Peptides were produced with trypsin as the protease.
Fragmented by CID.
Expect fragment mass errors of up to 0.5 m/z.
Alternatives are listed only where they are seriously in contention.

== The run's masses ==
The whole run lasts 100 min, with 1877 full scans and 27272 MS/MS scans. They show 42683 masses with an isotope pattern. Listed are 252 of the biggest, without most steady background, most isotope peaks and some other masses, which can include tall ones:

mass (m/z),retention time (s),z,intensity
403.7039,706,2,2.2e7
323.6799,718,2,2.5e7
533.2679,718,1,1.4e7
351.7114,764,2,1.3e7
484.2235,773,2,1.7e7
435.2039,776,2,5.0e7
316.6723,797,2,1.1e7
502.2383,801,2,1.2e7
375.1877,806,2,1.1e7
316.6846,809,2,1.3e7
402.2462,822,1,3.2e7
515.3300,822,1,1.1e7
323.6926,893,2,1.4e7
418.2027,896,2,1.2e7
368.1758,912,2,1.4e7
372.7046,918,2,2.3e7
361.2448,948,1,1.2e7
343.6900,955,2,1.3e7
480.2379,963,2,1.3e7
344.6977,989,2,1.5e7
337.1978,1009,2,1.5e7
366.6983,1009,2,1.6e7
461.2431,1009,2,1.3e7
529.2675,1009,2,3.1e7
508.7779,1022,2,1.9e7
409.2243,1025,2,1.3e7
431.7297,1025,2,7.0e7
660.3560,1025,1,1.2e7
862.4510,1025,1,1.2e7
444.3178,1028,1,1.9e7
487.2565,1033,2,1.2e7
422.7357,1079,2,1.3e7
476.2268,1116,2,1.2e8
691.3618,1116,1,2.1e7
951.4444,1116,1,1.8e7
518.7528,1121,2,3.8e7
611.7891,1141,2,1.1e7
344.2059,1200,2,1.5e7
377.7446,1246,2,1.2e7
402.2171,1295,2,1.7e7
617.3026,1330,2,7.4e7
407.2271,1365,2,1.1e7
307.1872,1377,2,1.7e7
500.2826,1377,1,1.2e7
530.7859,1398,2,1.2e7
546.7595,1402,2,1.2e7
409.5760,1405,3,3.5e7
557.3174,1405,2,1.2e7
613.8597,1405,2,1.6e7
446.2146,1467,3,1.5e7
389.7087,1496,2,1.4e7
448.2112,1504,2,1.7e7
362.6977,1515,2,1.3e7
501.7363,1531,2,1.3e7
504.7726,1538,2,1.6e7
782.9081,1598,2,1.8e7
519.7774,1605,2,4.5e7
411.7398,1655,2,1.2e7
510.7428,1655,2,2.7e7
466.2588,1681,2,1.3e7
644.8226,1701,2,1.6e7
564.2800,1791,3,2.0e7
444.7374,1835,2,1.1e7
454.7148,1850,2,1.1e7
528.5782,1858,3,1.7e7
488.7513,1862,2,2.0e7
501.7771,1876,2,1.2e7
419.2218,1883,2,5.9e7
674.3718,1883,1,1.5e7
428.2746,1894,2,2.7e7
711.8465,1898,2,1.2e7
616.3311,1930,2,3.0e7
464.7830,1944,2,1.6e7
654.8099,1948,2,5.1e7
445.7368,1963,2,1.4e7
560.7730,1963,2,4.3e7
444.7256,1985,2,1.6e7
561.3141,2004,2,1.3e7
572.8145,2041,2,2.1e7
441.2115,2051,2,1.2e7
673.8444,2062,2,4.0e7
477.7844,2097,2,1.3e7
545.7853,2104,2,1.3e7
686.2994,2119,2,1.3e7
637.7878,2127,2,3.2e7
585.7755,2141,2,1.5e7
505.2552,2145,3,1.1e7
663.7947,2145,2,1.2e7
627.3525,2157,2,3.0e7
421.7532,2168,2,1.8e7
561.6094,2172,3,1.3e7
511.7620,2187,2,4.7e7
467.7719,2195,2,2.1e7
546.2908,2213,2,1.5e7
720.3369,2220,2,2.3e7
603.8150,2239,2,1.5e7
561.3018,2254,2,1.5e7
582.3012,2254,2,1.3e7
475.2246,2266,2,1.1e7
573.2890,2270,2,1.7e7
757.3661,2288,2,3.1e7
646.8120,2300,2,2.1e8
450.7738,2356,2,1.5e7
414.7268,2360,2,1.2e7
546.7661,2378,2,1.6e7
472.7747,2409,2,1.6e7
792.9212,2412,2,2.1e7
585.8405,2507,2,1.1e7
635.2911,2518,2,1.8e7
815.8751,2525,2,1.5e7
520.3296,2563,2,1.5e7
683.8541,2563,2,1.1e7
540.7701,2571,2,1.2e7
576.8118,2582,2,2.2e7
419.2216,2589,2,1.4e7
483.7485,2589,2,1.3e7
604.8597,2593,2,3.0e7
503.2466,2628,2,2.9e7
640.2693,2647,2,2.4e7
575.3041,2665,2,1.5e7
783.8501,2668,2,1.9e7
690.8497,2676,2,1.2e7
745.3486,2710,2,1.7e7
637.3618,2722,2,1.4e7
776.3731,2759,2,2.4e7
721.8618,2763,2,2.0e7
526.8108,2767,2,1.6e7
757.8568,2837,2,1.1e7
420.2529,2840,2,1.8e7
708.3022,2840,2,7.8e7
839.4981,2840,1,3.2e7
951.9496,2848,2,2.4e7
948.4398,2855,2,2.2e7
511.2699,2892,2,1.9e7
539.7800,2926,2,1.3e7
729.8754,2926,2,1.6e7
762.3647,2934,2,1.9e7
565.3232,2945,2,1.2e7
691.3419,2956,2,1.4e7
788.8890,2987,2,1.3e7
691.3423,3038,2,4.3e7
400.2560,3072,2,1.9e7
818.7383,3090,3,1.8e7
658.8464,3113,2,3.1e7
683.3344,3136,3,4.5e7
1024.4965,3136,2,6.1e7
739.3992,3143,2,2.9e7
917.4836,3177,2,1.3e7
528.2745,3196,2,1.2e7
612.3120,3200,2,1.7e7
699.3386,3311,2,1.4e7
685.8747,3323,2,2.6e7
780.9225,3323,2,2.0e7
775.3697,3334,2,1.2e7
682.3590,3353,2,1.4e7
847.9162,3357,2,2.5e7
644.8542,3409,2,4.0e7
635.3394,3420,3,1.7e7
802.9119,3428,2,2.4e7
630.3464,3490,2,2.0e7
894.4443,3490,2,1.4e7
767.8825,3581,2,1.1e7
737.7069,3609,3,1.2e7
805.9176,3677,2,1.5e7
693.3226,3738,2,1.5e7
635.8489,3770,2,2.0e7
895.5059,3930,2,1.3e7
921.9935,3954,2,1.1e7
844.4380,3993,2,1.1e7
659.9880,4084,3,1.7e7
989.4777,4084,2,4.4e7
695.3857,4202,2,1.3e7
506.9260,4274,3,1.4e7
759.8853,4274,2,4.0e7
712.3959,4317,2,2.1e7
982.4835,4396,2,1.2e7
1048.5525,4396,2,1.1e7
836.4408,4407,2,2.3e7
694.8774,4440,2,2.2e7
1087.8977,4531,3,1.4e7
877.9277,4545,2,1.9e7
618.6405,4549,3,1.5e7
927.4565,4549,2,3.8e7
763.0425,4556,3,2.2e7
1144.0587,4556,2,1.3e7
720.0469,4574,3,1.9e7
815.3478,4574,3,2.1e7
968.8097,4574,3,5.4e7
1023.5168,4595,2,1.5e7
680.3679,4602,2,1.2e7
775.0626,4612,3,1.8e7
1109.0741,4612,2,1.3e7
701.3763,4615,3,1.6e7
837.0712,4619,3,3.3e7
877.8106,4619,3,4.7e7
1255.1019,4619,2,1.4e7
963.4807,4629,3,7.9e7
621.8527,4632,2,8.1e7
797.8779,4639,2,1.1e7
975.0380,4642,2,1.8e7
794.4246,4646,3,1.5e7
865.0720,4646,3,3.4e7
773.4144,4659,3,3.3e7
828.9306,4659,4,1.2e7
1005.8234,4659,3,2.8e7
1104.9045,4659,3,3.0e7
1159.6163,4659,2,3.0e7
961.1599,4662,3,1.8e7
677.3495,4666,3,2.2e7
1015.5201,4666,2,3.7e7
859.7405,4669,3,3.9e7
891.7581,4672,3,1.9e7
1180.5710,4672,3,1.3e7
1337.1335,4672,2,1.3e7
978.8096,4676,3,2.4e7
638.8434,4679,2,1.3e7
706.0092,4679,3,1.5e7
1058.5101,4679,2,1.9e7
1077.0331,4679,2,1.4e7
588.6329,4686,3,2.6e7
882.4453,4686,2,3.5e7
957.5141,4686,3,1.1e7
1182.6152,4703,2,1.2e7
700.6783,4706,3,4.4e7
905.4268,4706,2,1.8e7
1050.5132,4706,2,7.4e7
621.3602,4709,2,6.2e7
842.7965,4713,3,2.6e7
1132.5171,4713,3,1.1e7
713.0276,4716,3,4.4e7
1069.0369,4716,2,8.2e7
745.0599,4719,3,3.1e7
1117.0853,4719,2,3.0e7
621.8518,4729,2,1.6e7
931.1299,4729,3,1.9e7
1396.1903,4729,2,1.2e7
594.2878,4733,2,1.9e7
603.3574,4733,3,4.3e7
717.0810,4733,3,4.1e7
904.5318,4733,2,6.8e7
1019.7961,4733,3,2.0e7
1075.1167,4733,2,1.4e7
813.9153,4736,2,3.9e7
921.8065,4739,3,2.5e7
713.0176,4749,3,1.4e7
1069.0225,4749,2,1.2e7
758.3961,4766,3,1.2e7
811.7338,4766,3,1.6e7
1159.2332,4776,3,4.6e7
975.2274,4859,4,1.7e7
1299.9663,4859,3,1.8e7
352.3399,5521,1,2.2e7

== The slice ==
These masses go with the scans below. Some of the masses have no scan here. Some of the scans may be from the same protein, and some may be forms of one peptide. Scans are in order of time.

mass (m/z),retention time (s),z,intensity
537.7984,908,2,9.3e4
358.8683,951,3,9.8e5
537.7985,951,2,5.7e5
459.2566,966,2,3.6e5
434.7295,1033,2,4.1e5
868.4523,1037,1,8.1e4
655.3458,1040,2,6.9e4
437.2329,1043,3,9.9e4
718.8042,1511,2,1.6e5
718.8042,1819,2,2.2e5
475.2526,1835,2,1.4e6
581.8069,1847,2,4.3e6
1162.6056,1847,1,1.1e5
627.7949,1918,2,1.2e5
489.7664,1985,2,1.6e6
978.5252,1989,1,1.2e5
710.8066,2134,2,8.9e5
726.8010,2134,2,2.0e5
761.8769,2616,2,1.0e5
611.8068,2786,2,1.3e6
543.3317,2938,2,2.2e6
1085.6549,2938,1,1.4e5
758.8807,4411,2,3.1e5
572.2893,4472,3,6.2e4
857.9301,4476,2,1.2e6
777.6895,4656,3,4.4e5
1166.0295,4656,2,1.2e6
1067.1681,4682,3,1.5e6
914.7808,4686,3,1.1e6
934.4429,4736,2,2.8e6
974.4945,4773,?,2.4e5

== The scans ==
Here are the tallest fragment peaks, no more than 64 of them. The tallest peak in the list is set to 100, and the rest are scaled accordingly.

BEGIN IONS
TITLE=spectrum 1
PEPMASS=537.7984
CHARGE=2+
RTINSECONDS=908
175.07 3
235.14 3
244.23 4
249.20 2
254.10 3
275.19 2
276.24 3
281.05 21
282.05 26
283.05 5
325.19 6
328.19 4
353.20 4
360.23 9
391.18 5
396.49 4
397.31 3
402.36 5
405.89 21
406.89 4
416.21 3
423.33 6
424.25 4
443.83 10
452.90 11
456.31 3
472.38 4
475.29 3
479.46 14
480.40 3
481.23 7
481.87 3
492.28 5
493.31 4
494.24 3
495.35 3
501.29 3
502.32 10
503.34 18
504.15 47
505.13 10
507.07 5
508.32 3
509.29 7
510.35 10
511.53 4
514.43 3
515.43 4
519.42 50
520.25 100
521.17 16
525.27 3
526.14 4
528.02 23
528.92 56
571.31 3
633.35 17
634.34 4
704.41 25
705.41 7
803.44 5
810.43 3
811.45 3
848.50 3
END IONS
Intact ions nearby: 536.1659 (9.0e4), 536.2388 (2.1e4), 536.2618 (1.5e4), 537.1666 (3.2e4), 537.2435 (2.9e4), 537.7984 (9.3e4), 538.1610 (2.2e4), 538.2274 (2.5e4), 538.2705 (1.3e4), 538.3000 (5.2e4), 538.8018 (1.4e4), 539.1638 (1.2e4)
Proposed peptides:
1. LGTVATGN[+0.9840]GKR | very strong
Explained peaks:
- p-H2O²⁺, 528.92
- y7, 704.41
- y6, 633.35
- y9²⁺, 452.90
- y9-H2O²⁺, 443.83
- y3, 360.23
- y7 M+1, 705.41
- y8, 803.44
- a3, 244.23
- b4-H2O, 353.20
- y6 M+1, 634.34
- b3-H2O, 254.10
- y4, 475.29
- y1, 175.07
- b6-H2O, 525.27

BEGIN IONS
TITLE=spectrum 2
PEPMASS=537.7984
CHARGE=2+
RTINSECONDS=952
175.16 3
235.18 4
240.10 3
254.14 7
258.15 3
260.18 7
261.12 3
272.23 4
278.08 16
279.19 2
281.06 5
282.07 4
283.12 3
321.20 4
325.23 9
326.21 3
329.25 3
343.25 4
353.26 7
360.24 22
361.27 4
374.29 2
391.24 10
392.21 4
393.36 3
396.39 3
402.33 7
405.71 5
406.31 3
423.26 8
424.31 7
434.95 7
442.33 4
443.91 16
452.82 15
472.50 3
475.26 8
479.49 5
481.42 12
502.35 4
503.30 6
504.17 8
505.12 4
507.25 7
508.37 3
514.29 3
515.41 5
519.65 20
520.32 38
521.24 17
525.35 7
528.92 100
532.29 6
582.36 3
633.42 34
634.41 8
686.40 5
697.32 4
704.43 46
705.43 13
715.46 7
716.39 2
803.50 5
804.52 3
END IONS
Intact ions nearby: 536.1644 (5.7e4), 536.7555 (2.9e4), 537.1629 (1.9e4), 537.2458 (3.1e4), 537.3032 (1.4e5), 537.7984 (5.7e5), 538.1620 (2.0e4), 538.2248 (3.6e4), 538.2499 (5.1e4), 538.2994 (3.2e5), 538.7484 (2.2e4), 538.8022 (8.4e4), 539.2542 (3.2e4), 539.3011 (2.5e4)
Same precursor as scan 1. Recurring here: that scan's y1, y3, y4, y6, y7, y8 and y9²⁺.
Proposed peptides:
1. LGTVATGN[+0.9840]GKR | very strong
Explained peaks:
- p-H2O²⁺, 528.92
- y7, 704.43
- y6, 633.42
- y3, 360.24
- y9-H2O²⁺, 443.91
- y9²⁺, 452.82
- y7 M+1, 705.43
- y10²⁺, 481.42
- y4, 475.26
- y6 M+1, 634.41
- b8, 715.46
- b6-H2O, 525.35
- b3-H2O, 254.14
- b4-H2O, 353.26
- y5, 532.29
- y8, 803.50
- y7-H2O, 686.40
- y3 M+1, 361.27
- b8-H2O, 697.32
- b3, 272.23
- b5, 442.33
- y1, 175.16
- y8 M+1, 804.52
- b7-H2O, 582.36
- b8 M+1, 716.39

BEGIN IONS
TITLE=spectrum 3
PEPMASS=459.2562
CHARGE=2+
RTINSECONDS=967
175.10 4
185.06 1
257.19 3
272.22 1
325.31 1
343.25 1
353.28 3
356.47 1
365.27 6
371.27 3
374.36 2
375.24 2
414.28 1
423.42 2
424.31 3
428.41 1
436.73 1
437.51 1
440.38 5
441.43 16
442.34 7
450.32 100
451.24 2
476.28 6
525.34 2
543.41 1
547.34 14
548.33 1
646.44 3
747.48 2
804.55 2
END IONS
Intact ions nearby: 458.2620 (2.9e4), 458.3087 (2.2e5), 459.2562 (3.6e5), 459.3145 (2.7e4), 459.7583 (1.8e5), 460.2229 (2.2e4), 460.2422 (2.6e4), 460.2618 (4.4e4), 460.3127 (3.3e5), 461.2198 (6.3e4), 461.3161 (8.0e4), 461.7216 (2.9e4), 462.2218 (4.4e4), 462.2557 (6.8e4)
Relative to scan 1, the neutral mass is about 157.08 Da lighter. Moved by the same mass: that scan's y6 to 476.28 (y5 here), y7 to 547.34 (y6 here), y8 to 646.44 (y7 here).
Proposed peptides:
1. LGTVATGNGK | very strong
Explained peaks:
- p-H2O²⁺, 450.32
- y6, 547.34
- b5, 442.34
- y8-H2O²⁺, 365.27
- y5, 476.28
- y7, 646.44
- b5-H2O, 424.31
- b4-H2O, 353.28
- b4, 371.27
- y4, 375.24
- y8, 747.48
- b6, 543.41
- y6 M+1, 548.33

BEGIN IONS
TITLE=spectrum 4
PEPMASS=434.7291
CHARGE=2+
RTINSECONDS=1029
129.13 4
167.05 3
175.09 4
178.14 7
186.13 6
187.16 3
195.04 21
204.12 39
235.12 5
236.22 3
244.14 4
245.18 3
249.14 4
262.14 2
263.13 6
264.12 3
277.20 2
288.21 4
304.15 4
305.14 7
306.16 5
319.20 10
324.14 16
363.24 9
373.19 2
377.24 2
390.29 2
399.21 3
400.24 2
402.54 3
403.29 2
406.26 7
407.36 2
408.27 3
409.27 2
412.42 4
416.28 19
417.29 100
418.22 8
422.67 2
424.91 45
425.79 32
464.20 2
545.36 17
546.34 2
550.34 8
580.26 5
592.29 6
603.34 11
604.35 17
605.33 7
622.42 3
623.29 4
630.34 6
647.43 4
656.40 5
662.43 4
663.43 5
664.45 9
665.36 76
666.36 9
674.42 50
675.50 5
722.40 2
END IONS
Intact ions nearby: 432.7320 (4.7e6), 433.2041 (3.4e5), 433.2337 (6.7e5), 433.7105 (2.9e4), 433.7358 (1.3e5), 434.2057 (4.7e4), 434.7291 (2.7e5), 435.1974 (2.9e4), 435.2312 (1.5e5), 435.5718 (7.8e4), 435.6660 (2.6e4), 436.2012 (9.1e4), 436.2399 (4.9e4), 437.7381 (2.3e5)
Proposed peptides:
1. GHEIIDGK | strong
Explained peaks:
- b6, 665.36
- y6, 674.42
- y2, 204.12
- b2, 195.04
- y5, 545.36
- b3, 324.14
- y3, 319.20
- b6 M+1, 666.36
- b5, 550.34
- y2-H2O, 186.13
- y6 M+1, 675.50
- y6-H2O, 656.40
- y1-H2O, 129.13
- b6-H2O, 647.43
- a2, 167.05
- b7, 722.40
- y5 M+1, 546.34

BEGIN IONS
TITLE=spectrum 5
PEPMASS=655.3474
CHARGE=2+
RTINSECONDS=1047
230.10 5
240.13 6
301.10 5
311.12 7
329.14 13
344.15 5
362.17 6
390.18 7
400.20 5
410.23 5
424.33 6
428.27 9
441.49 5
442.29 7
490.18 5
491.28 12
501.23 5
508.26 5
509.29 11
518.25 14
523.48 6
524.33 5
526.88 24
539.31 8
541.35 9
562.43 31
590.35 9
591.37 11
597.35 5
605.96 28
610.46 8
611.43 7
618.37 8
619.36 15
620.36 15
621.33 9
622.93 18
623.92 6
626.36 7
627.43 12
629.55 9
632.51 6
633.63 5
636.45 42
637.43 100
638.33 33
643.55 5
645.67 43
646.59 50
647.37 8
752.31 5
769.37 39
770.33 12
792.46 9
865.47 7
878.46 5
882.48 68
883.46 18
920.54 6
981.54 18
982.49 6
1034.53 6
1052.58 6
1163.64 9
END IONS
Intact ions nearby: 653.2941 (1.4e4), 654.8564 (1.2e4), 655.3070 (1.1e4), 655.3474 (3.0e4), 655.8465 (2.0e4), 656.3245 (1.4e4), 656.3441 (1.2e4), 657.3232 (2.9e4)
Proposed peptides:
1. VSAAVINHQNEK | very strong
Explained peaks:
- b7-H2O, 637.43
- y7, 882.48
- p-H2O²⁺, 646.59
- y6, 769.37
- b7-H2O M+1, 638.33
- y10²⁺, 562.43
- y11²⁺, 605.96
- y9²⁺, 526.88
- y8, 981.54
- y7 M+1, 883.46
- y4, 518.25
- b4, 329.14
- a7, 627.43
- y8²⁺, 491.28
- y6 M+1, 770.33
- b8, 792.46
- b5, 428.27
- b6, 541.35
- b11, 1163.64
- y3, 390.18
- y7-NH3, 865.47
- b4-H2O, 311.12
- b3-H2O, 240.13
- b9, 920.54
- b6-H2O, 523.48
- y8 M+1, 982.49
- y9, 1052.58
- a4, 301.10
- y4-NH3, 501.23
- b5-H2O, 410.23
- y6-NH3, 752.31
- a5, 400.20
- a3, 230.10

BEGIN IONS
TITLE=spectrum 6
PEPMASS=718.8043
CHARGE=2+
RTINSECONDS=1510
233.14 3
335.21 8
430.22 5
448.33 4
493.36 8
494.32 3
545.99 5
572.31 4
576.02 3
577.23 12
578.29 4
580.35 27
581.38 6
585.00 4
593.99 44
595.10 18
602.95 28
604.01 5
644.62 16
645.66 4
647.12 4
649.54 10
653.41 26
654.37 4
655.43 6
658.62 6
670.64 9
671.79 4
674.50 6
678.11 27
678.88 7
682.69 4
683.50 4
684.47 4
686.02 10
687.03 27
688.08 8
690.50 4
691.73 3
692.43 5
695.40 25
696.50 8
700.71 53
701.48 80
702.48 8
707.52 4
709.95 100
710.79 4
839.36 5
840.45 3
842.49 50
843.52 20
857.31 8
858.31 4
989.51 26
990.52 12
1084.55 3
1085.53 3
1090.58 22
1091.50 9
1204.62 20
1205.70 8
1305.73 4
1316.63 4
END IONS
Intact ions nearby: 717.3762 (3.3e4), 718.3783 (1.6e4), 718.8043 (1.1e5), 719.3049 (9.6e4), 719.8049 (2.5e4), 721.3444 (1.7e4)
Proposed peptides:
1. MTNTM[+15.9949]FDSGTSTK | very strong
Explained peaks:
- p-H2O²⁺, 709.95
- y8, 842.49
- y11-H2O²⁺, 593.99
- y11²⁺, 602.95
- y6, 580.35
- y12²⁺, 653.41
- y9, 989.51
- y7, 695.40
- y10, 1090.58
- y8 M+1, 843.52
- y11, 1204.62
- b5-H2O, 577.23
- y9 M+1, 990.52
- y10 M+1, 1091.50
- y11 M+1, 1205.70
- b7, 857.31
- y5, 493.36
- y3, 335.21
- y7 M+1, 696.50
- y6 M+1, 581.38
- b7-H2O, 839.36
- y10²⁺, 545.99
- b4-H2O, 430.22
- b4, 448.33
- b7 M+1, 858.31
- y12, 1305.73
- y5 M+1, 494.32
- b2, 233.14
- b10-H2O, 1084.55

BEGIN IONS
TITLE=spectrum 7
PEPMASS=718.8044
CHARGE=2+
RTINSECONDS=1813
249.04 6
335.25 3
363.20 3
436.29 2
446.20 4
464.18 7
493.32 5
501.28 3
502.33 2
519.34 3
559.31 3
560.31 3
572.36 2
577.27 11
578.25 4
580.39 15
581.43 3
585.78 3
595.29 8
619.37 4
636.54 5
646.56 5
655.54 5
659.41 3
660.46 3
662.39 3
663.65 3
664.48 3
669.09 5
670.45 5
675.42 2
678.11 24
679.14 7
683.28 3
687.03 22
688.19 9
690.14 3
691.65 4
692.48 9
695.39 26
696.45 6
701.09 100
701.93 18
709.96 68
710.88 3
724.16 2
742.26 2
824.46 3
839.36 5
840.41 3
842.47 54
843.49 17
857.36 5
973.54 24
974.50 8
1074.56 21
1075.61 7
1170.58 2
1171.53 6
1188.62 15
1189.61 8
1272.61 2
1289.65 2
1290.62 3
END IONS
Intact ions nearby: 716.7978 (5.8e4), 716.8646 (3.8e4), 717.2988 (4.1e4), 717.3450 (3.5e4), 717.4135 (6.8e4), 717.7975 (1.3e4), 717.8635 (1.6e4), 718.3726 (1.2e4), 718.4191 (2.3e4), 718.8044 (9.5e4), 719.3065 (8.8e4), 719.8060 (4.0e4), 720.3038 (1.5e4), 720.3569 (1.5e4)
The same precursor as scan 6, but 5 min later. A modification may sit on another residue here, which would move the fragments between the two sites. Shared peaks include scan 6's b7, y5, y6, y7 and y8.
Proposed peptides:
1. M[+15.9949]TNTMFDSGTSTK | very strong
Explained peaks:
- p-H2O²⁺, 709.96
- y8, 842.47
- y7, 695.39
- y9, 973.54
- y10, 1074.56
- y8 M+1, 843.49
- y6, 580.39
- y11, 1188.62
- b5-H2O, 577.27
- b5, 595.29
- y9 M+1, 974.50
- y10 M+1, 1075.61
- b4, 464.18
- b2, 249.04
- y7 M+1, 696.45
- b7-H2O, 839.36
- b7, 857.36
- y5, 493.32
- b4-H2O, 446.20
- b3, 363.20
- y6 M+1, 581.43
- y8-H2O, 824.46
- b12, 1290.62
- y11-H2O, 1170.58
- b6, 742.26
- y12, 1289.65

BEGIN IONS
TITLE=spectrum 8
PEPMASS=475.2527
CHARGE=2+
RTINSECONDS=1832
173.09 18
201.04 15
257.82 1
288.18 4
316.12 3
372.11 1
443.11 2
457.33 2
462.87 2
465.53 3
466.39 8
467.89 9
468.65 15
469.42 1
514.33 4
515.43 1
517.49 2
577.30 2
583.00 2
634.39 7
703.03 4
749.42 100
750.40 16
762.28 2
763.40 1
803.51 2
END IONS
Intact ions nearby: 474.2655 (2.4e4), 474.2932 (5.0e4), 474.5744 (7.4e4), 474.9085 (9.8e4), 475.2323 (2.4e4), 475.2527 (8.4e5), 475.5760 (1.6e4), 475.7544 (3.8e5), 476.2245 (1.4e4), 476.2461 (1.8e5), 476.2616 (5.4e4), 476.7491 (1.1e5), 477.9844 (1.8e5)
Proposed peptides:
1. TVDGGPYLK | moderate
Explained peaks:
- y7, 749.42
- a2, 173.09
- y7 M+1, 750.40
- b2, 201.04
- p-H2O²⁺, 466.39
- y6, 634.39
- a3, 288.18
- b3, 316.12

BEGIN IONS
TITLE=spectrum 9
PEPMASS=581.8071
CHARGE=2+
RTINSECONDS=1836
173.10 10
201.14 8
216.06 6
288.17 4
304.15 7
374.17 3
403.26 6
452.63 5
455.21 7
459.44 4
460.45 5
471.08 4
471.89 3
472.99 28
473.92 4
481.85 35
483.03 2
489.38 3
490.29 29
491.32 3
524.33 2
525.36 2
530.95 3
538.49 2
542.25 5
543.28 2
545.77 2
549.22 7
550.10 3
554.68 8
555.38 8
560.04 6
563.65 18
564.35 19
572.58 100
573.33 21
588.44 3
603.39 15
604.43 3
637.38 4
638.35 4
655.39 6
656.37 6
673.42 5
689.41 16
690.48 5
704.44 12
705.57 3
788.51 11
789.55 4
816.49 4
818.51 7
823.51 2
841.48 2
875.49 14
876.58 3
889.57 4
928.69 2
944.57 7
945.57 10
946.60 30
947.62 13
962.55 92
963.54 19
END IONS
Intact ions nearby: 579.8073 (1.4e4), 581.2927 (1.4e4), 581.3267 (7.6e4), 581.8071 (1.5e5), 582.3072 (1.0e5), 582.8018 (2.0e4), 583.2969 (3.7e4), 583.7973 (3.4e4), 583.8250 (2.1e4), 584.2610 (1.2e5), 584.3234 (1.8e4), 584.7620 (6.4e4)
Proposed peptides:
1. SISGNTLSVER | very strong
Explained peaks:
- p-H2O²⁺, 572.58
- y9, 962.55
- y9²⁺, 481.85
- y4, 490.29
- y9-H2O²⁺, 472.99
- y9 M+1, 963.54
- y5, 603.39
- y8, 875.49
- y6, 704.44
- y9-NH3, 945.57
- a2, 173.10
- b2, 201.14
- y2, 304.15
- y9-H2O, 944.57
- y7, 818.51
- b7-NH3, 656.37
- b7-H2O, 655.39
- y3, 403.26
- b6-H2O, 542.25
- b7, 673.42
- b3, 288.17
- y5 M+1, 604.43
- y6 M+1, 705.57
- y8 M+1, 876.58
- y4 M+1, 491.32
- b9-H2O, 841.48

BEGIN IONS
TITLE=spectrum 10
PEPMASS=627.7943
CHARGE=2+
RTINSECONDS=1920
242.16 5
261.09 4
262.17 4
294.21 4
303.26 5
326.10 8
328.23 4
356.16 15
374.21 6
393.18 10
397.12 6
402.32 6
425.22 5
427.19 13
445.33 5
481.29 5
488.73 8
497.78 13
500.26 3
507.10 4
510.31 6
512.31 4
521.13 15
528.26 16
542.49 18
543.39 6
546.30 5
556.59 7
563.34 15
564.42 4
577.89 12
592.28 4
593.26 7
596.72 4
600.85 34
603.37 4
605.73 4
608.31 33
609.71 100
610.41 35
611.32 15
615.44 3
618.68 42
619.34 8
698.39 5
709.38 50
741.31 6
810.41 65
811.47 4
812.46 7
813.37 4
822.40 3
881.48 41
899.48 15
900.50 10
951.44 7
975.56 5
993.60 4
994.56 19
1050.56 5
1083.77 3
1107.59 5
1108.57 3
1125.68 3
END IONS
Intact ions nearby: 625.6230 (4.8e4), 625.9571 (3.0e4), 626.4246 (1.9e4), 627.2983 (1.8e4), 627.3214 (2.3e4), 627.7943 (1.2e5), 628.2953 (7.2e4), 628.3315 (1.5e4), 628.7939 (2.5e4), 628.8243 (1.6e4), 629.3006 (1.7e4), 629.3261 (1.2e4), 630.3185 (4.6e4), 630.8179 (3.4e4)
Proposed peptides:
1. EMLATTSQMSR | very strong
Explained peaks:
- y7, 810.41
- y6, 709.38
- p-H2O²⁺, 618.68
- y8, 881.48
- y5, 608.31
- y9, 994.56
- b5-H2O, 528.26
- b3-H2O, 356.16
- y10²⁺, 563.34
- y4, 521.13
- b4-H2O, 427.19
- y9²⁺, 497.78
- y3, 393.18
- y9-H2O²⁺, 488.73
- b3, 374.21
- y10-H2O, 1107.59
- b5, 546.30
- b4, 445.33
- y2, 262.17
- b2, 261.09
- y7 M+1, 811.47
- b9, 993.60
- y10, 1125.68

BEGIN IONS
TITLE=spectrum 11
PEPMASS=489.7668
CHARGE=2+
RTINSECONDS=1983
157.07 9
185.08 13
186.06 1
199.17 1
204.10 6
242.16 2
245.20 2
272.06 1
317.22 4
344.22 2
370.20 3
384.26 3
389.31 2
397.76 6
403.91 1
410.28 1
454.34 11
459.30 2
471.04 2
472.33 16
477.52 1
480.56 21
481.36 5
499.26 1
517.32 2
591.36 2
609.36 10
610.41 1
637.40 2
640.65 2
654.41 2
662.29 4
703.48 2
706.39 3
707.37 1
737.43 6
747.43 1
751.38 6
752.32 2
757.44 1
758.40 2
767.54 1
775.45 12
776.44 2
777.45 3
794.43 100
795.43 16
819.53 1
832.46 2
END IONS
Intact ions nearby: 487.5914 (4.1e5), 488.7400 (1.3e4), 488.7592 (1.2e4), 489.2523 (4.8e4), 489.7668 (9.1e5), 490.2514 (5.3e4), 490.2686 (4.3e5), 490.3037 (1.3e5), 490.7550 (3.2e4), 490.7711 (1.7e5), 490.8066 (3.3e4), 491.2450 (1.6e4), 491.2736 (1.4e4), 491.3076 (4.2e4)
Proposed peptides:
1. ALGQEYIGK | very strong
Explained peaks:
- y7, 794.43
- p-H2O²⁺, 480.56
- y7 M+1, 795.43
- b2, 185.08
- b7, 775.45
- y8²⁺, 454.34
- y5, 609.36
- a2, 157.07
- y2, 204.10
- y7²⁺, 397.76
- y6, 737.43
- y3, 317.22
- b6, 662.29
- y7-NH3, 777.45
- b4, 370.20
- y5-H2O, 591.36
- b7-NH3, 758.40
- b3, 242.16
- b8, 832.46
- y5 M+1, 610.41

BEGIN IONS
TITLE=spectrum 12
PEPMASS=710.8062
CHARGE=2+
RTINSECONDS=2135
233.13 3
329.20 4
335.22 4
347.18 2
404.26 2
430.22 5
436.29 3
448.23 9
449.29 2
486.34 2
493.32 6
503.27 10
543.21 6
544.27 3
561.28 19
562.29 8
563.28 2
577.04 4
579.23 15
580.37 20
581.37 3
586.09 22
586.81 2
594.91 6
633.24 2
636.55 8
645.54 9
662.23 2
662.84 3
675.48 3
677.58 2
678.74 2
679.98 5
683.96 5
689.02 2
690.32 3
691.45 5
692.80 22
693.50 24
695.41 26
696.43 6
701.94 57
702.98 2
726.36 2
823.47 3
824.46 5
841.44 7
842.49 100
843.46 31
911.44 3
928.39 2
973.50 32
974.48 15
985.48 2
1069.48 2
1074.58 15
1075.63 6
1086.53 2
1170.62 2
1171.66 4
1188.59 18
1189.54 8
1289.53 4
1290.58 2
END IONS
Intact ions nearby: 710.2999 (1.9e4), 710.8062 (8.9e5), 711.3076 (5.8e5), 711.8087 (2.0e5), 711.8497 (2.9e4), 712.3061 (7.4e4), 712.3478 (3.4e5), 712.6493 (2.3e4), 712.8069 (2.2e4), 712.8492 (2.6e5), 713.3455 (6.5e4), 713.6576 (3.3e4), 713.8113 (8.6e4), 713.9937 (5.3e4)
Compared with scan 6, the neutral mass is about 16.00 Da lighter. Recurring here: that scan's b2, b4, y3, y5, y6, y7 and y8. Moved by the same mass, divided by the ion's charge: scan 6's b7 to 841.44, y9 to 973.50, y10 to 1074.58, y11 to 1188.59, y11²⁺ to 594.91.
Proposed peptides:
1. MTNTMFDSGTSTK | very strong
Explained peaks:
- y8, 842.49
- p-H2O²⁺, 701.94
- y9, 973.50
- y8 M+1, 843.46
- y7, 695.41
- y11-H2O²⁺, 586.09
- y6, 580.37
- b5-H2O, 561.28
- y11, 1188.59
- y9 M+1, 974.48
- y10, 1074.58
- b5, 579.23
- y12²⁺, 645.54
- b4, 448.23
- y12-H2O²⁺, 636.55
- y11 M+1, 1189.54
- b7, 841.44
- y10 M+1, 1075.63
- y7 M+1, 696.43
- y5, 493.32
- y11²⁺, 594.91
- b4-H2O, 430.22
- y11-NH3, 1171.66
- b3-H2O, 329.20
- y3, 335.22
- y6 M+1, 581.37
- b2, 233.13
- b7-H2O, 823.47
- b8-NH3, 911.44
- y4, 436.29
- y11-H2O, 1170.62
- b10, 1086.53
- b10-NH3, 1069.48
- b3, 347.18
- b6, 726.36
- b8, 928.39
- b9, 985.48
- b4 M+1, 449.29

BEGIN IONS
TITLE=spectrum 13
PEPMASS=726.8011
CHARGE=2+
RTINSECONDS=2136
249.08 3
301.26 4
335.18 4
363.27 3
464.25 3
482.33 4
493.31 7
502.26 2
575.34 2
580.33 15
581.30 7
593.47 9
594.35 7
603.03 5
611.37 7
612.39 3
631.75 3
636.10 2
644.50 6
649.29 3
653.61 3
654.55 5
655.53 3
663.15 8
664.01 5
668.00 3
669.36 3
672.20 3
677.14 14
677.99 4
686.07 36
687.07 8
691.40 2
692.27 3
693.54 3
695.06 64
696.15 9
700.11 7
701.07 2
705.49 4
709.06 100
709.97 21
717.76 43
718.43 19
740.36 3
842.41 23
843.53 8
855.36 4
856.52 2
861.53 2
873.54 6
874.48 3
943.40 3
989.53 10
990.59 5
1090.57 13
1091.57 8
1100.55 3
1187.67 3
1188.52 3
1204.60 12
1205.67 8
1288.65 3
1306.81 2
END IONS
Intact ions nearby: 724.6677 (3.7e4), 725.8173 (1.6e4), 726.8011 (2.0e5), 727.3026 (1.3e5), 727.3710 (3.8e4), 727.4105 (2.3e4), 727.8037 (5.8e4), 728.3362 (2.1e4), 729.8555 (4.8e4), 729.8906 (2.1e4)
Compared with scan 7, this peptide measures about 15.99 Da heavier. Recurring here: scan 7's b2, b3, b4, y5, y6, y7 and y8. Moved by the same mass: scan 7's b5 to 611.37, b7 to 873.54, y9 to 989.53, y10 to 1090.57, y11 to 1204.60.
Proposed peptides:
1. M[+15.9949]TNTM[+15.9949]FDSGTSTK | very strong
Explained peaks:
- y7, 695.06
- p-H2O²⁺, 717.76
- y8, 842.41
- y6, 580.33
- y10, 1090.57
- y11, 1204.60
- y9, 989.53
- y7 M+1, 696.15
- b5-H2O, 593.47
- y8 M+1, 843.53
- y10 M+1, 1091.57
- y6 M+1, 581.30
- b5, 611.37
- y5, 493.31
- b7, 873.54
- y9 M+1, 990.59
- b7-H2O, 855.36
- b6-H2O, 740.36
- b4, 464.25
- b2, 249.08
- b7 M+1, 874.48
- b5 M+1, 612.39
- b3, 363.27
- b10-H2O, 1100.55
- b8-NH3, 943.40
- b7-H2O M+1, 856.52

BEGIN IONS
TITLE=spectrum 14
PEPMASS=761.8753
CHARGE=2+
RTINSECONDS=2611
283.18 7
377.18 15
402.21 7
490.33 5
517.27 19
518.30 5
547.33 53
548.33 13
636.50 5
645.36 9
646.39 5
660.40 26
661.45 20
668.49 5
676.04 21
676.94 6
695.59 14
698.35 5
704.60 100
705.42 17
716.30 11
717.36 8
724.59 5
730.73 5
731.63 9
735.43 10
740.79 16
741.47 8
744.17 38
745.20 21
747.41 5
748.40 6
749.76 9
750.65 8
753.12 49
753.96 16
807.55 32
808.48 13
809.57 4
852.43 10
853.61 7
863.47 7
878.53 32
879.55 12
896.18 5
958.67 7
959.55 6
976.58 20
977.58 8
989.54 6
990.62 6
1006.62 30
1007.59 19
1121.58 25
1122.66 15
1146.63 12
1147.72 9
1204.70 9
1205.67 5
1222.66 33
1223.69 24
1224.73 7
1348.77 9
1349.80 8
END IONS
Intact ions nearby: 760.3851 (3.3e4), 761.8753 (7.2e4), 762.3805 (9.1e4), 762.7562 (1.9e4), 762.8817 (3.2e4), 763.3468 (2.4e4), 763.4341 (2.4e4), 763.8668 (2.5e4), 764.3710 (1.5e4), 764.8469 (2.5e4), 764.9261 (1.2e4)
Proposed peptides:
1. DGKTDQAFIGISDR | very strong
Explained peaks:
- y13²⁺, 704.60
- y5, 547.33
- p-H2O²⁺, 753.12
- y11, 1222.66
- y8, 878.53
- y7, 807.55
- y9, 1006.62
- y6, 660.40
- y10, 1121.58
- y11 M+1, 1223.69
- y12²⁺, 676.04
- b9, 976.58
- y9 M+1, 1007.59
- b5, 517.27
- y10 M+1, 1122.66
- y3, 377.18
- y13-H2O²⁺, 695.59
- y7 M+1, 808.48
- y5 M+1, 548.33
- b11, 1146.63
- y8 M+1, 879.55
- b7, 716.30
- y11-H2O, 1204.70
- b11 M+1, 1147.72
- b6, 645.36
- b13, 1348.77
- b9 M+1, 977.58
- b13 M+1, 1349.80
- b4, 402.21
- b8, 863.47
- b3-H2O, 283.18
- y9-NH3, 989.54
- b5 M+1, 518.30
- b7-H2O, 698.35
- y4, 490.33

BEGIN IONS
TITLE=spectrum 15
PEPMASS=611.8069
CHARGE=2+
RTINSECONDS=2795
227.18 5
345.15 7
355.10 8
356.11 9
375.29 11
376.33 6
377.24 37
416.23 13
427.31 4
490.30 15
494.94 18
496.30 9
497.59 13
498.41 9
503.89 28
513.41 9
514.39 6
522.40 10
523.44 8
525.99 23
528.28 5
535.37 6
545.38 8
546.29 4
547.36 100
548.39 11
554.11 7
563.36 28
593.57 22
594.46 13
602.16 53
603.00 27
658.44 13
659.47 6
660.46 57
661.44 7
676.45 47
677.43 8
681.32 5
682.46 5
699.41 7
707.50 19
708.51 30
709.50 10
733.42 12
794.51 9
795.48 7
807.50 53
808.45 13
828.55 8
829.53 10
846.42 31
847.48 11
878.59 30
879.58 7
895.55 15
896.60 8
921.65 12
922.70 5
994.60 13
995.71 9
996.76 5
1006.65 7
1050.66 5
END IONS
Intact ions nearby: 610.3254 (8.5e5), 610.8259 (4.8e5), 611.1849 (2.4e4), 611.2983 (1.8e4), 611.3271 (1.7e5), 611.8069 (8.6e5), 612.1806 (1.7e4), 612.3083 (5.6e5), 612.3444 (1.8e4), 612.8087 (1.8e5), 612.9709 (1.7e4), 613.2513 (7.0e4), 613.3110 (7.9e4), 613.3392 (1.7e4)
Against scan 14, this peptide measures about 300.14 Da lighter. Recurring here: that scan's y3, y4, y5, y6, y7, y8 and y9. Shifted by that mass: scan 14's b6 to 345.15 (b3 here), b7 to 416.23 (b4 here), b8 to 563.36 (b5 here), b9 to 676.45 (b6 here), b11 to 846.42 (b8 here).
Proposed peptides:
1. TDQAFIGISDR | very strong
Explained peaks:
- y5, 547.36
- y6, 660.46
- y7, 807.50
- b6, 676.45
- y3, 377.24
- b8, 846.42
- y8, 878.59
- y9²⁺, 503.89
- b5, 563.36
- y4, 490.30
- y7 M+1, 808.45
- b4, 416.23
- b6-H2O, 658.44
- b7, 733.42
- y5 M+1, 548.39
- b8 M+1, 847.48
- b8-NH3, 829.53
- b6 M+1, 677.43
- b8-H2O, 828.55
- b5-H2O, 545.38
- y6 M+1, 661.44
- b3, 345.15
- y8 M+1, 879.58
- y9, 1006.65
- a5, 535.37

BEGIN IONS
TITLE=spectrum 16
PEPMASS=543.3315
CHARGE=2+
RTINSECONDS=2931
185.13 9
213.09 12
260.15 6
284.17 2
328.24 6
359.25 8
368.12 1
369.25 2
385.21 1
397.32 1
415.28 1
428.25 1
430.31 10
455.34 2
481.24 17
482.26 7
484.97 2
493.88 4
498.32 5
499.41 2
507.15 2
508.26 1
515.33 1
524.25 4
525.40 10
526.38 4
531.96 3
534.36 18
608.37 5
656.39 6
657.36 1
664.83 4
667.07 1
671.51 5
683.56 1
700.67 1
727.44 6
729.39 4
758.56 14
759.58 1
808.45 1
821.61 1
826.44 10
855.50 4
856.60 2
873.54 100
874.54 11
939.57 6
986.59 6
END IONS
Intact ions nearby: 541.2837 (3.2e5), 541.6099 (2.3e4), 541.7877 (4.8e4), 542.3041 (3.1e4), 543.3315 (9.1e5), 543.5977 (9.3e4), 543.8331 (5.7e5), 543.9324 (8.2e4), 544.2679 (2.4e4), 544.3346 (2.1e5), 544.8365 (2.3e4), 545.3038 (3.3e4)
Proposed peptides:
1. VLDSQLAVLK | very strong
Explained peaks:
- y8, 873.54
- p-H2O²⁺, 534.36
- y7, 758.56
- b2, 213.09
- y8 M+1, 874.54
- b8, 826.44
- y4, 430.31
- y5-H2O or b5-H2O, 525.40
- a2, 185.13
- y3, 359.25
- y9, 986.59
- b9, 939.57
- b6, 656.39
- b7, 727.44
- y2, 260.15
- b3, 328.24
- y6, 671.51
- y8-H2O, 855.50
- y9²⁺, 493.88
- y8-H2O M+1, 856.60
- y7 M+1, 759.58
- b6 M+1, 657.36

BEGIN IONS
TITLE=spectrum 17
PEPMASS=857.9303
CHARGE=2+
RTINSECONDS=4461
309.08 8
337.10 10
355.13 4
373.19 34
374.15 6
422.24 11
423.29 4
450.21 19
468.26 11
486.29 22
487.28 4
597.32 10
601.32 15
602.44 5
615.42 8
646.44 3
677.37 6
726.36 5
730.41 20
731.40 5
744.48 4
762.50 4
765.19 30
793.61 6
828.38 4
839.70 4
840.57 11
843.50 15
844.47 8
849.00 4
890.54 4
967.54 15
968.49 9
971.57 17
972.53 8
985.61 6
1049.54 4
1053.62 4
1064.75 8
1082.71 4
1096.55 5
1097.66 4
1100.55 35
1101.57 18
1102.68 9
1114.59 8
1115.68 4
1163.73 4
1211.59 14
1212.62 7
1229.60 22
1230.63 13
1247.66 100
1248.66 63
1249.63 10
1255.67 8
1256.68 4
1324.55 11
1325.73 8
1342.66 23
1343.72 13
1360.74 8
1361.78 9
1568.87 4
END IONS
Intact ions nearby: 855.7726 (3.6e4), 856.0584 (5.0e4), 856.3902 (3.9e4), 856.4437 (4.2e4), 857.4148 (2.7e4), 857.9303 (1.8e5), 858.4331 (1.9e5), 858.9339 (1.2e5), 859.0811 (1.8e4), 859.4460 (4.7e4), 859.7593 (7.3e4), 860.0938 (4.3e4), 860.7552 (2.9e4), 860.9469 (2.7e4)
Proposed peptides:
1. EGPAIFEQLEDLPEK | very strong
Explained peaks:
- y10, 1247.66
- y10 M+1, 1248.66
- y9, 1100.55
- y3, 373.19
- y13²⁺, 765.19
- b12, 1342.66
- b11, 1229.60
- y4, 486.29
- y6, 730.41
- b5-H2O, 450.21
- y9 M+1, 1101.57
- y8, 971.57
- y7, 843.50
- b9-H2O, 967.54
- y5, 601.32
- b11-H2O, 1211.59
- y7²⁺, 422.24
- b5, 468.26
- b4-H2O, 337.10
- b6-H2O, 597.32
- y11, 1360.74
- b6, 615.42
- y8 M+1, 972.53
- b10, 1114.59
- y14²⁺, 793.61
- y3 M+1, 374.15
- b9, 985.61
- y5 M+1, 602.44
- b7-H2O, 726.36
- b10-H2O, 1096.55
- y6 M+1, 731.40
- b7, 744.48
- b4, 355.13
- p-H2O²⁺, 849.00
- b10 M+1, 1115.68
- y4 M+1, 487.28

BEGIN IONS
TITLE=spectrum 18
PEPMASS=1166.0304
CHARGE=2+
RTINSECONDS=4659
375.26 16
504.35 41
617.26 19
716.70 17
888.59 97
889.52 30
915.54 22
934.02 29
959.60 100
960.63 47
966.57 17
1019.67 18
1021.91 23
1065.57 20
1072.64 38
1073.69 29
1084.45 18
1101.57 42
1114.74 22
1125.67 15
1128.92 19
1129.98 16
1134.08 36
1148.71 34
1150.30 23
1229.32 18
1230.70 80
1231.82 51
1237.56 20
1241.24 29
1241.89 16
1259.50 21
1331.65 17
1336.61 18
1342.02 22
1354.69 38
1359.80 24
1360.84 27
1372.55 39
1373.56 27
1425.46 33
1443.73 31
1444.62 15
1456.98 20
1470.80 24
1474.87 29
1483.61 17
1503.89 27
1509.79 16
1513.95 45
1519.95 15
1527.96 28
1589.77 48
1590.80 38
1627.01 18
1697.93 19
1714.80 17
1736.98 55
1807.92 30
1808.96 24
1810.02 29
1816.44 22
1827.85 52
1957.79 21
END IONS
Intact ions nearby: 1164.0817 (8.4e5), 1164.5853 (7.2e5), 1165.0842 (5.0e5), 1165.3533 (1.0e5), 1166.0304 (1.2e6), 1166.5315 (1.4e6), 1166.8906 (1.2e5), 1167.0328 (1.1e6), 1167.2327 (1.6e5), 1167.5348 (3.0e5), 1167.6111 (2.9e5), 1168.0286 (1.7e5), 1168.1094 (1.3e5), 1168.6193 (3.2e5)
Proposed peptides:
1. DASSYAFDDEGTLAGDVIEIDK | very strong
Explained peaks:
- y9, 959.60
- y8, 888.59
- y12, 1230.70
- y16, 1736.98
- b18, 1827.85
- y12 M+1, 1231.82
- y15, 1589.77
- y9 M+1, 960.63
- b10, 1101.57
- y4, 504.35
- b13, 1372.55
- y10, 1072.64
- y15 M+1, 1590.80
- b13-H2O, 1354.69
- b14, 1443.73
- y8 M+1, 889.52
- y17, 1807.92
- y10 M+1, 1073.69
- y14, 1474.87
- b13 M+1, 1373.56
- y17 M+1, 1808.96
- y13, 1359.80
- b12, 1259.50
- b10-NH3, 1084.45
- b17, 1714.80
- y3, 375.26
- b14 M+1, 1444.62

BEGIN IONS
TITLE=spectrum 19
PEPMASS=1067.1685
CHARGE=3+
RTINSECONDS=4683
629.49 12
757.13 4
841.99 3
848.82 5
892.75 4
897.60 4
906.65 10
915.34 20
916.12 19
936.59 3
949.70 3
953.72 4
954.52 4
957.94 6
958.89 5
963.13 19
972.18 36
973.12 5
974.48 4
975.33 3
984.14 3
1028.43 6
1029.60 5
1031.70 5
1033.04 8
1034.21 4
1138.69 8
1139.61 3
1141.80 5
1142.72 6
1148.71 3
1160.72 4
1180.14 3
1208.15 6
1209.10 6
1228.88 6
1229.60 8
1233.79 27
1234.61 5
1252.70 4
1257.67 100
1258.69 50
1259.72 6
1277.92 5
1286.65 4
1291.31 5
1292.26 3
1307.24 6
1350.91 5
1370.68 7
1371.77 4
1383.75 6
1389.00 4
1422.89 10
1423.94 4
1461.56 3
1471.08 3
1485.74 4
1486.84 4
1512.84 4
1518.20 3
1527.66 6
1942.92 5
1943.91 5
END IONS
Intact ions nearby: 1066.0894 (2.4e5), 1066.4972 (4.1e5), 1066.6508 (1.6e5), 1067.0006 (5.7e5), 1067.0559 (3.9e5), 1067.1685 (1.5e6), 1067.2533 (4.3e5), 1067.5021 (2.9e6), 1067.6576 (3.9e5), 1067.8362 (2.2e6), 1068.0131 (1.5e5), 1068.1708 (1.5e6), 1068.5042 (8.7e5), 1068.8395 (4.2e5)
Proposed peptides:
1. LADEPHELFAEMETTDLPEDADLDELIK | strong
Explained peaks:
- y11, 1257.67
- y11 M+1, 1258.69
- b17²⁺, 972.18
- b16²⁺, 915.34
- b17-H2O²⁺, 963.13
- y11²⁺, 629.49
- b16-H2O²⁺, 906.65
- y12, 1370.68
- b12, 1383.75
- b17, 1942.92
- y9, 1031.70
- b17 M+1, 1943.91
- y12 M+1, 1371.77
- y13, 1485.74
- b11, 1252.70
- y13 M+1, 1486.84
- y10, 1160.72
- b13, 1512.84
- y17²⁺, 974.48

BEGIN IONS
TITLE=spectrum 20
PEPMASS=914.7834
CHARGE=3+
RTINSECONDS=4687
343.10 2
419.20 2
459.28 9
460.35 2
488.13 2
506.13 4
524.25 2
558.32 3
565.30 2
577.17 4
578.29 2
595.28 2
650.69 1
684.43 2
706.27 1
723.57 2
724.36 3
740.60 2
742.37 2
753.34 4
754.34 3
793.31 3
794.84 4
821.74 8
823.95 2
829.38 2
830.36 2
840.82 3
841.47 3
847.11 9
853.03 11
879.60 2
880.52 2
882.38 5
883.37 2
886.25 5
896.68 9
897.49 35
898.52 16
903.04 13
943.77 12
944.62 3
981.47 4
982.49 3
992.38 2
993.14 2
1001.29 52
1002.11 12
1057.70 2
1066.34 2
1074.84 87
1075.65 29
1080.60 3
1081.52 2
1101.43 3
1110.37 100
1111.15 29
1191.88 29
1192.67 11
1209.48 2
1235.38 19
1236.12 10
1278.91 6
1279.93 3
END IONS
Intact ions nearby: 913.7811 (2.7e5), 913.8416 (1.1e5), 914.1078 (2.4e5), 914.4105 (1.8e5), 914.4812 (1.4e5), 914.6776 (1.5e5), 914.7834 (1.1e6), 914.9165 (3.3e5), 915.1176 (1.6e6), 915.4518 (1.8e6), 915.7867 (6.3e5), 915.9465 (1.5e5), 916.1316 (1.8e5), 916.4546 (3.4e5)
Proposed peptides:
1. DASSYAFDDEGTLAGDVIEIDKGILK | strong
Explained peaks:
- y21²⁺, 1110.37
- y20²⁺, 1074.84
- y19²⁺, 1001.29
- y8-H2O, 897.49
- y22²⁺, 1191.88
- y23²⁺, 1235.38
- y8-H2O M+1, 898.52
- y18²⁺, 943.77
- y24³⁺, 853.03
- y24-H2O³⁺ or y24-NH3³⁺, 847.11
- y16²⁺, 821.74
- y24²⁺, 1278.91
- y17²⁺, 886.25
- b6-H2O, 577.17
- b10, 1101.43
- y5, 558.32
- b7-H2O, 724.36
- b6, 595.28
- a8, 829.38
- b5, 524.25
- b6-H2O M+1, 578.29

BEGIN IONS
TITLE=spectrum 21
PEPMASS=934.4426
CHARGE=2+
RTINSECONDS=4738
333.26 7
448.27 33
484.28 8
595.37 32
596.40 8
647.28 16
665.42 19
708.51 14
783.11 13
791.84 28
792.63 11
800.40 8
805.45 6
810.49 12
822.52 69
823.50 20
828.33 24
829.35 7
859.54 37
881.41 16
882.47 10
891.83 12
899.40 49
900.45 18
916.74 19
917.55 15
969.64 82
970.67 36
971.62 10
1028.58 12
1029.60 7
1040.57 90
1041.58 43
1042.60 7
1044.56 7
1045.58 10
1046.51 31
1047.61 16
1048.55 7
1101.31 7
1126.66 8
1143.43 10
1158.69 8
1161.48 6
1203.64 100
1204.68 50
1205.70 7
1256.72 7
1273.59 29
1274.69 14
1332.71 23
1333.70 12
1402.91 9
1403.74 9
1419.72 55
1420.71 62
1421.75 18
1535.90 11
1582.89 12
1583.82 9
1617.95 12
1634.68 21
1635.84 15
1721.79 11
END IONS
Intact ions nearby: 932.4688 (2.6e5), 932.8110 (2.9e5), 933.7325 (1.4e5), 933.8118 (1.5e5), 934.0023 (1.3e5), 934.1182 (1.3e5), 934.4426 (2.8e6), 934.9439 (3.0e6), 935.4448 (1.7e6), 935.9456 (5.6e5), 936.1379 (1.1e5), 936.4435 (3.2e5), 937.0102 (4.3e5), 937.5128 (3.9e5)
Proposed peptides:
1. DGLYSEYAFNLFDVSK | very strong
Explained peaks:
- y10, 1203.64
- y9, 1040.57
- y8, 969.64
- y7, 822.52
- b12, 1420.71
- y12, 1419.72
- y10 M+1, 1204.68
- b8, 899.40
- y9 M+1, 1041.58
- y8 M+1, 970.67
- y4, 448.27
- y5, 595.37
- b9, 1046.51
- b11, 1273.59
- y13²⁺, 791.84
- b7, 828.33
- y11, 1332.71
- b14, 1634.68
- y7 M+1, 823.50
- b6, 665.42
- b8 M+1, 900.45
- b12 M+1, 1421.75
- b9 M+1, 1047.61
- b6-H2O, 647.28
- b8-H2O, 881.41
- b14 M+1, 1635.84
- b11 M+1, 1274.69
- y6, 708.51
- y13-H2O²⁺, 783.11
- y11 M+1, 1333.70
- b7-H2O, 810.49
- y13, 1582.89
- b15, 1721.79
- b10-NH3, 1143.43
- b8-H2O M+1, 882.47
- y13 M+1, 1583.82
- b12-NH3, 1403.74
- y5 M+1, 596.40
- a7, 800.40
- b11-NH3, 1256.72
- b7 M+1, 829.35
- y3, 333.26
- y7-NH3, 805.45

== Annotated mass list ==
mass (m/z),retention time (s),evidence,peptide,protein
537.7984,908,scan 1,LGTVATGN[+0.9840]GKR,TldD protein (A0A1M5TXM7)
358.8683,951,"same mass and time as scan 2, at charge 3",LGTVATGN[+0.9840]GKR,TldD protein (A0A1M5TXM7)
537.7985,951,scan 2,LGTVATGN[+0.9840]GKR,TldD protein (A0A1M5TXM7)
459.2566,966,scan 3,LGTVATGNGK,TldD protein (A0A1M5TXM7)
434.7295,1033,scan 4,GHEIIDGK,TldD protein (A0A1M5TXM7)
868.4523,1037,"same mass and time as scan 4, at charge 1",GHEIIDGK,TldD protein (A0A1M5TXM7)
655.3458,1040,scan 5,VSAAVINHQNEK,beta-N-acetylhexosaminidase (A0A1M5ZN72)
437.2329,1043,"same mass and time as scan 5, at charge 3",VSAAVINHQNEK,beta-N-acetylhexosaminidase (A0A1M5ZN72)
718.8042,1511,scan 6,MTNTM[+15.9949]FDSGTSTK,TldD protein (A0A1M5TXM7)
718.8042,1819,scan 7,M[+15.9949]TNTMFDSGTSTK,TldD protein (A0A1M5TXM7)
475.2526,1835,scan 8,TVDGGPYLK (uncertain),"TldD protein (A0A1M5TXM7), if the peptide is right"
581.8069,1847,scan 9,SISGNTLSVER,TldD protein (A0A1M5TXM7)
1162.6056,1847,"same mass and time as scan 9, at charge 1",SISGNTLSVER,TldD protein (A0A1M5TXM7)
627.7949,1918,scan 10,EMLATTSQMSR,beta-N-acetylhexosaminidase (A0A1M5ZN72)
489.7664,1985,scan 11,ALGQEYIGK,TldD protein (A0A1M5TXM7)
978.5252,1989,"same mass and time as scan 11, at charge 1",ALGQEYIGK,TldD protein (A0A1M5TXM7)
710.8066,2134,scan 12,MTNTMFDSGTSTK,TldD protein (A0A1M5TXM7)
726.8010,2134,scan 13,M[+15.9949]TNTM[+15.9949]FDSGTSTK,TldD protein (A0A1M5TXM7)
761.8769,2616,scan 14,DGKTDQAFIGISDR,TldD protein (A0A1M5TXM7)
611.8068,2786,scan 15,TDQAFIGISDR,TldD protein (A0A1M5TXM7)
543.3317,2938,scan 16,VLDSQLAVLK,TldD protein (A0A1M5TXM7)
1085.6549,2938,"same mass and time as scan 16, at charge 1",VLDSQLAVLK,TldD protein (A0A1M5TXM7)
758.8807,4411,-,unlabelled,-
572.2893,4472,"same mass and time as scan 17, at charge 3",EGPAIFEQLEDLPEK,TldD protein (A0A1M5TXM7)
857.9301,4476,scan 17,EGPAIFEQLEDLPEK,TldD protein (A0A1M5TXM7)
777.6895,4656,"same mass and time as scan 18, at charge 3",DASSYAFDDEGTLAGDVIEIDK,TldD protein (A0A1M5TXM7)
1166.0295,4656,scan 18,DASSYAFDDEGTLAGDVIEIDK,TldD protein (A0A1M5TXM7)
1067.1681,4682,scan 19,LADEPHELFAEMETTDLPEDADLDELIK,TldD protein (A0A1M5TXM7)
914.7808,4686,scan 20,DASSYAFDDEGTLAGDVIEIDKGILK,TldD protein (A0A1M5TXM7)
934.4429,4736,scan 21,DGLYSEYAFNLFDVSK,TldD protein (A0A1M5TXM7)
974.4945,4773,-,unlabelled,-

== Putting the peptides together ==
- Scans 1, 2, 3, 4, 6, 7, 9, 11, 12, 13, 14, 15, 16, 17, 18, 19, 20 and 21: 14 peptides of TldD protein (SAMN02745229_00647, A0A1M5TXM7, Butyrivibrio fibrisolvens). These scans cover residues 50-60, 69-84, 95-104, 116-143, 200-228, 278-286, 304-329, 341-351, 362-374 and 409-416 of its 477 residues. Scan 8 may belong here too.
- Scans 5 and 10: 2 peptides of beta-N-acetylhexosaminidase (SAMN02745229_02463, A0A1M5ZN72, Butyrivibrio fibrisolvens). These scans cover residues 66-77 and 180-190 of its 444 residues.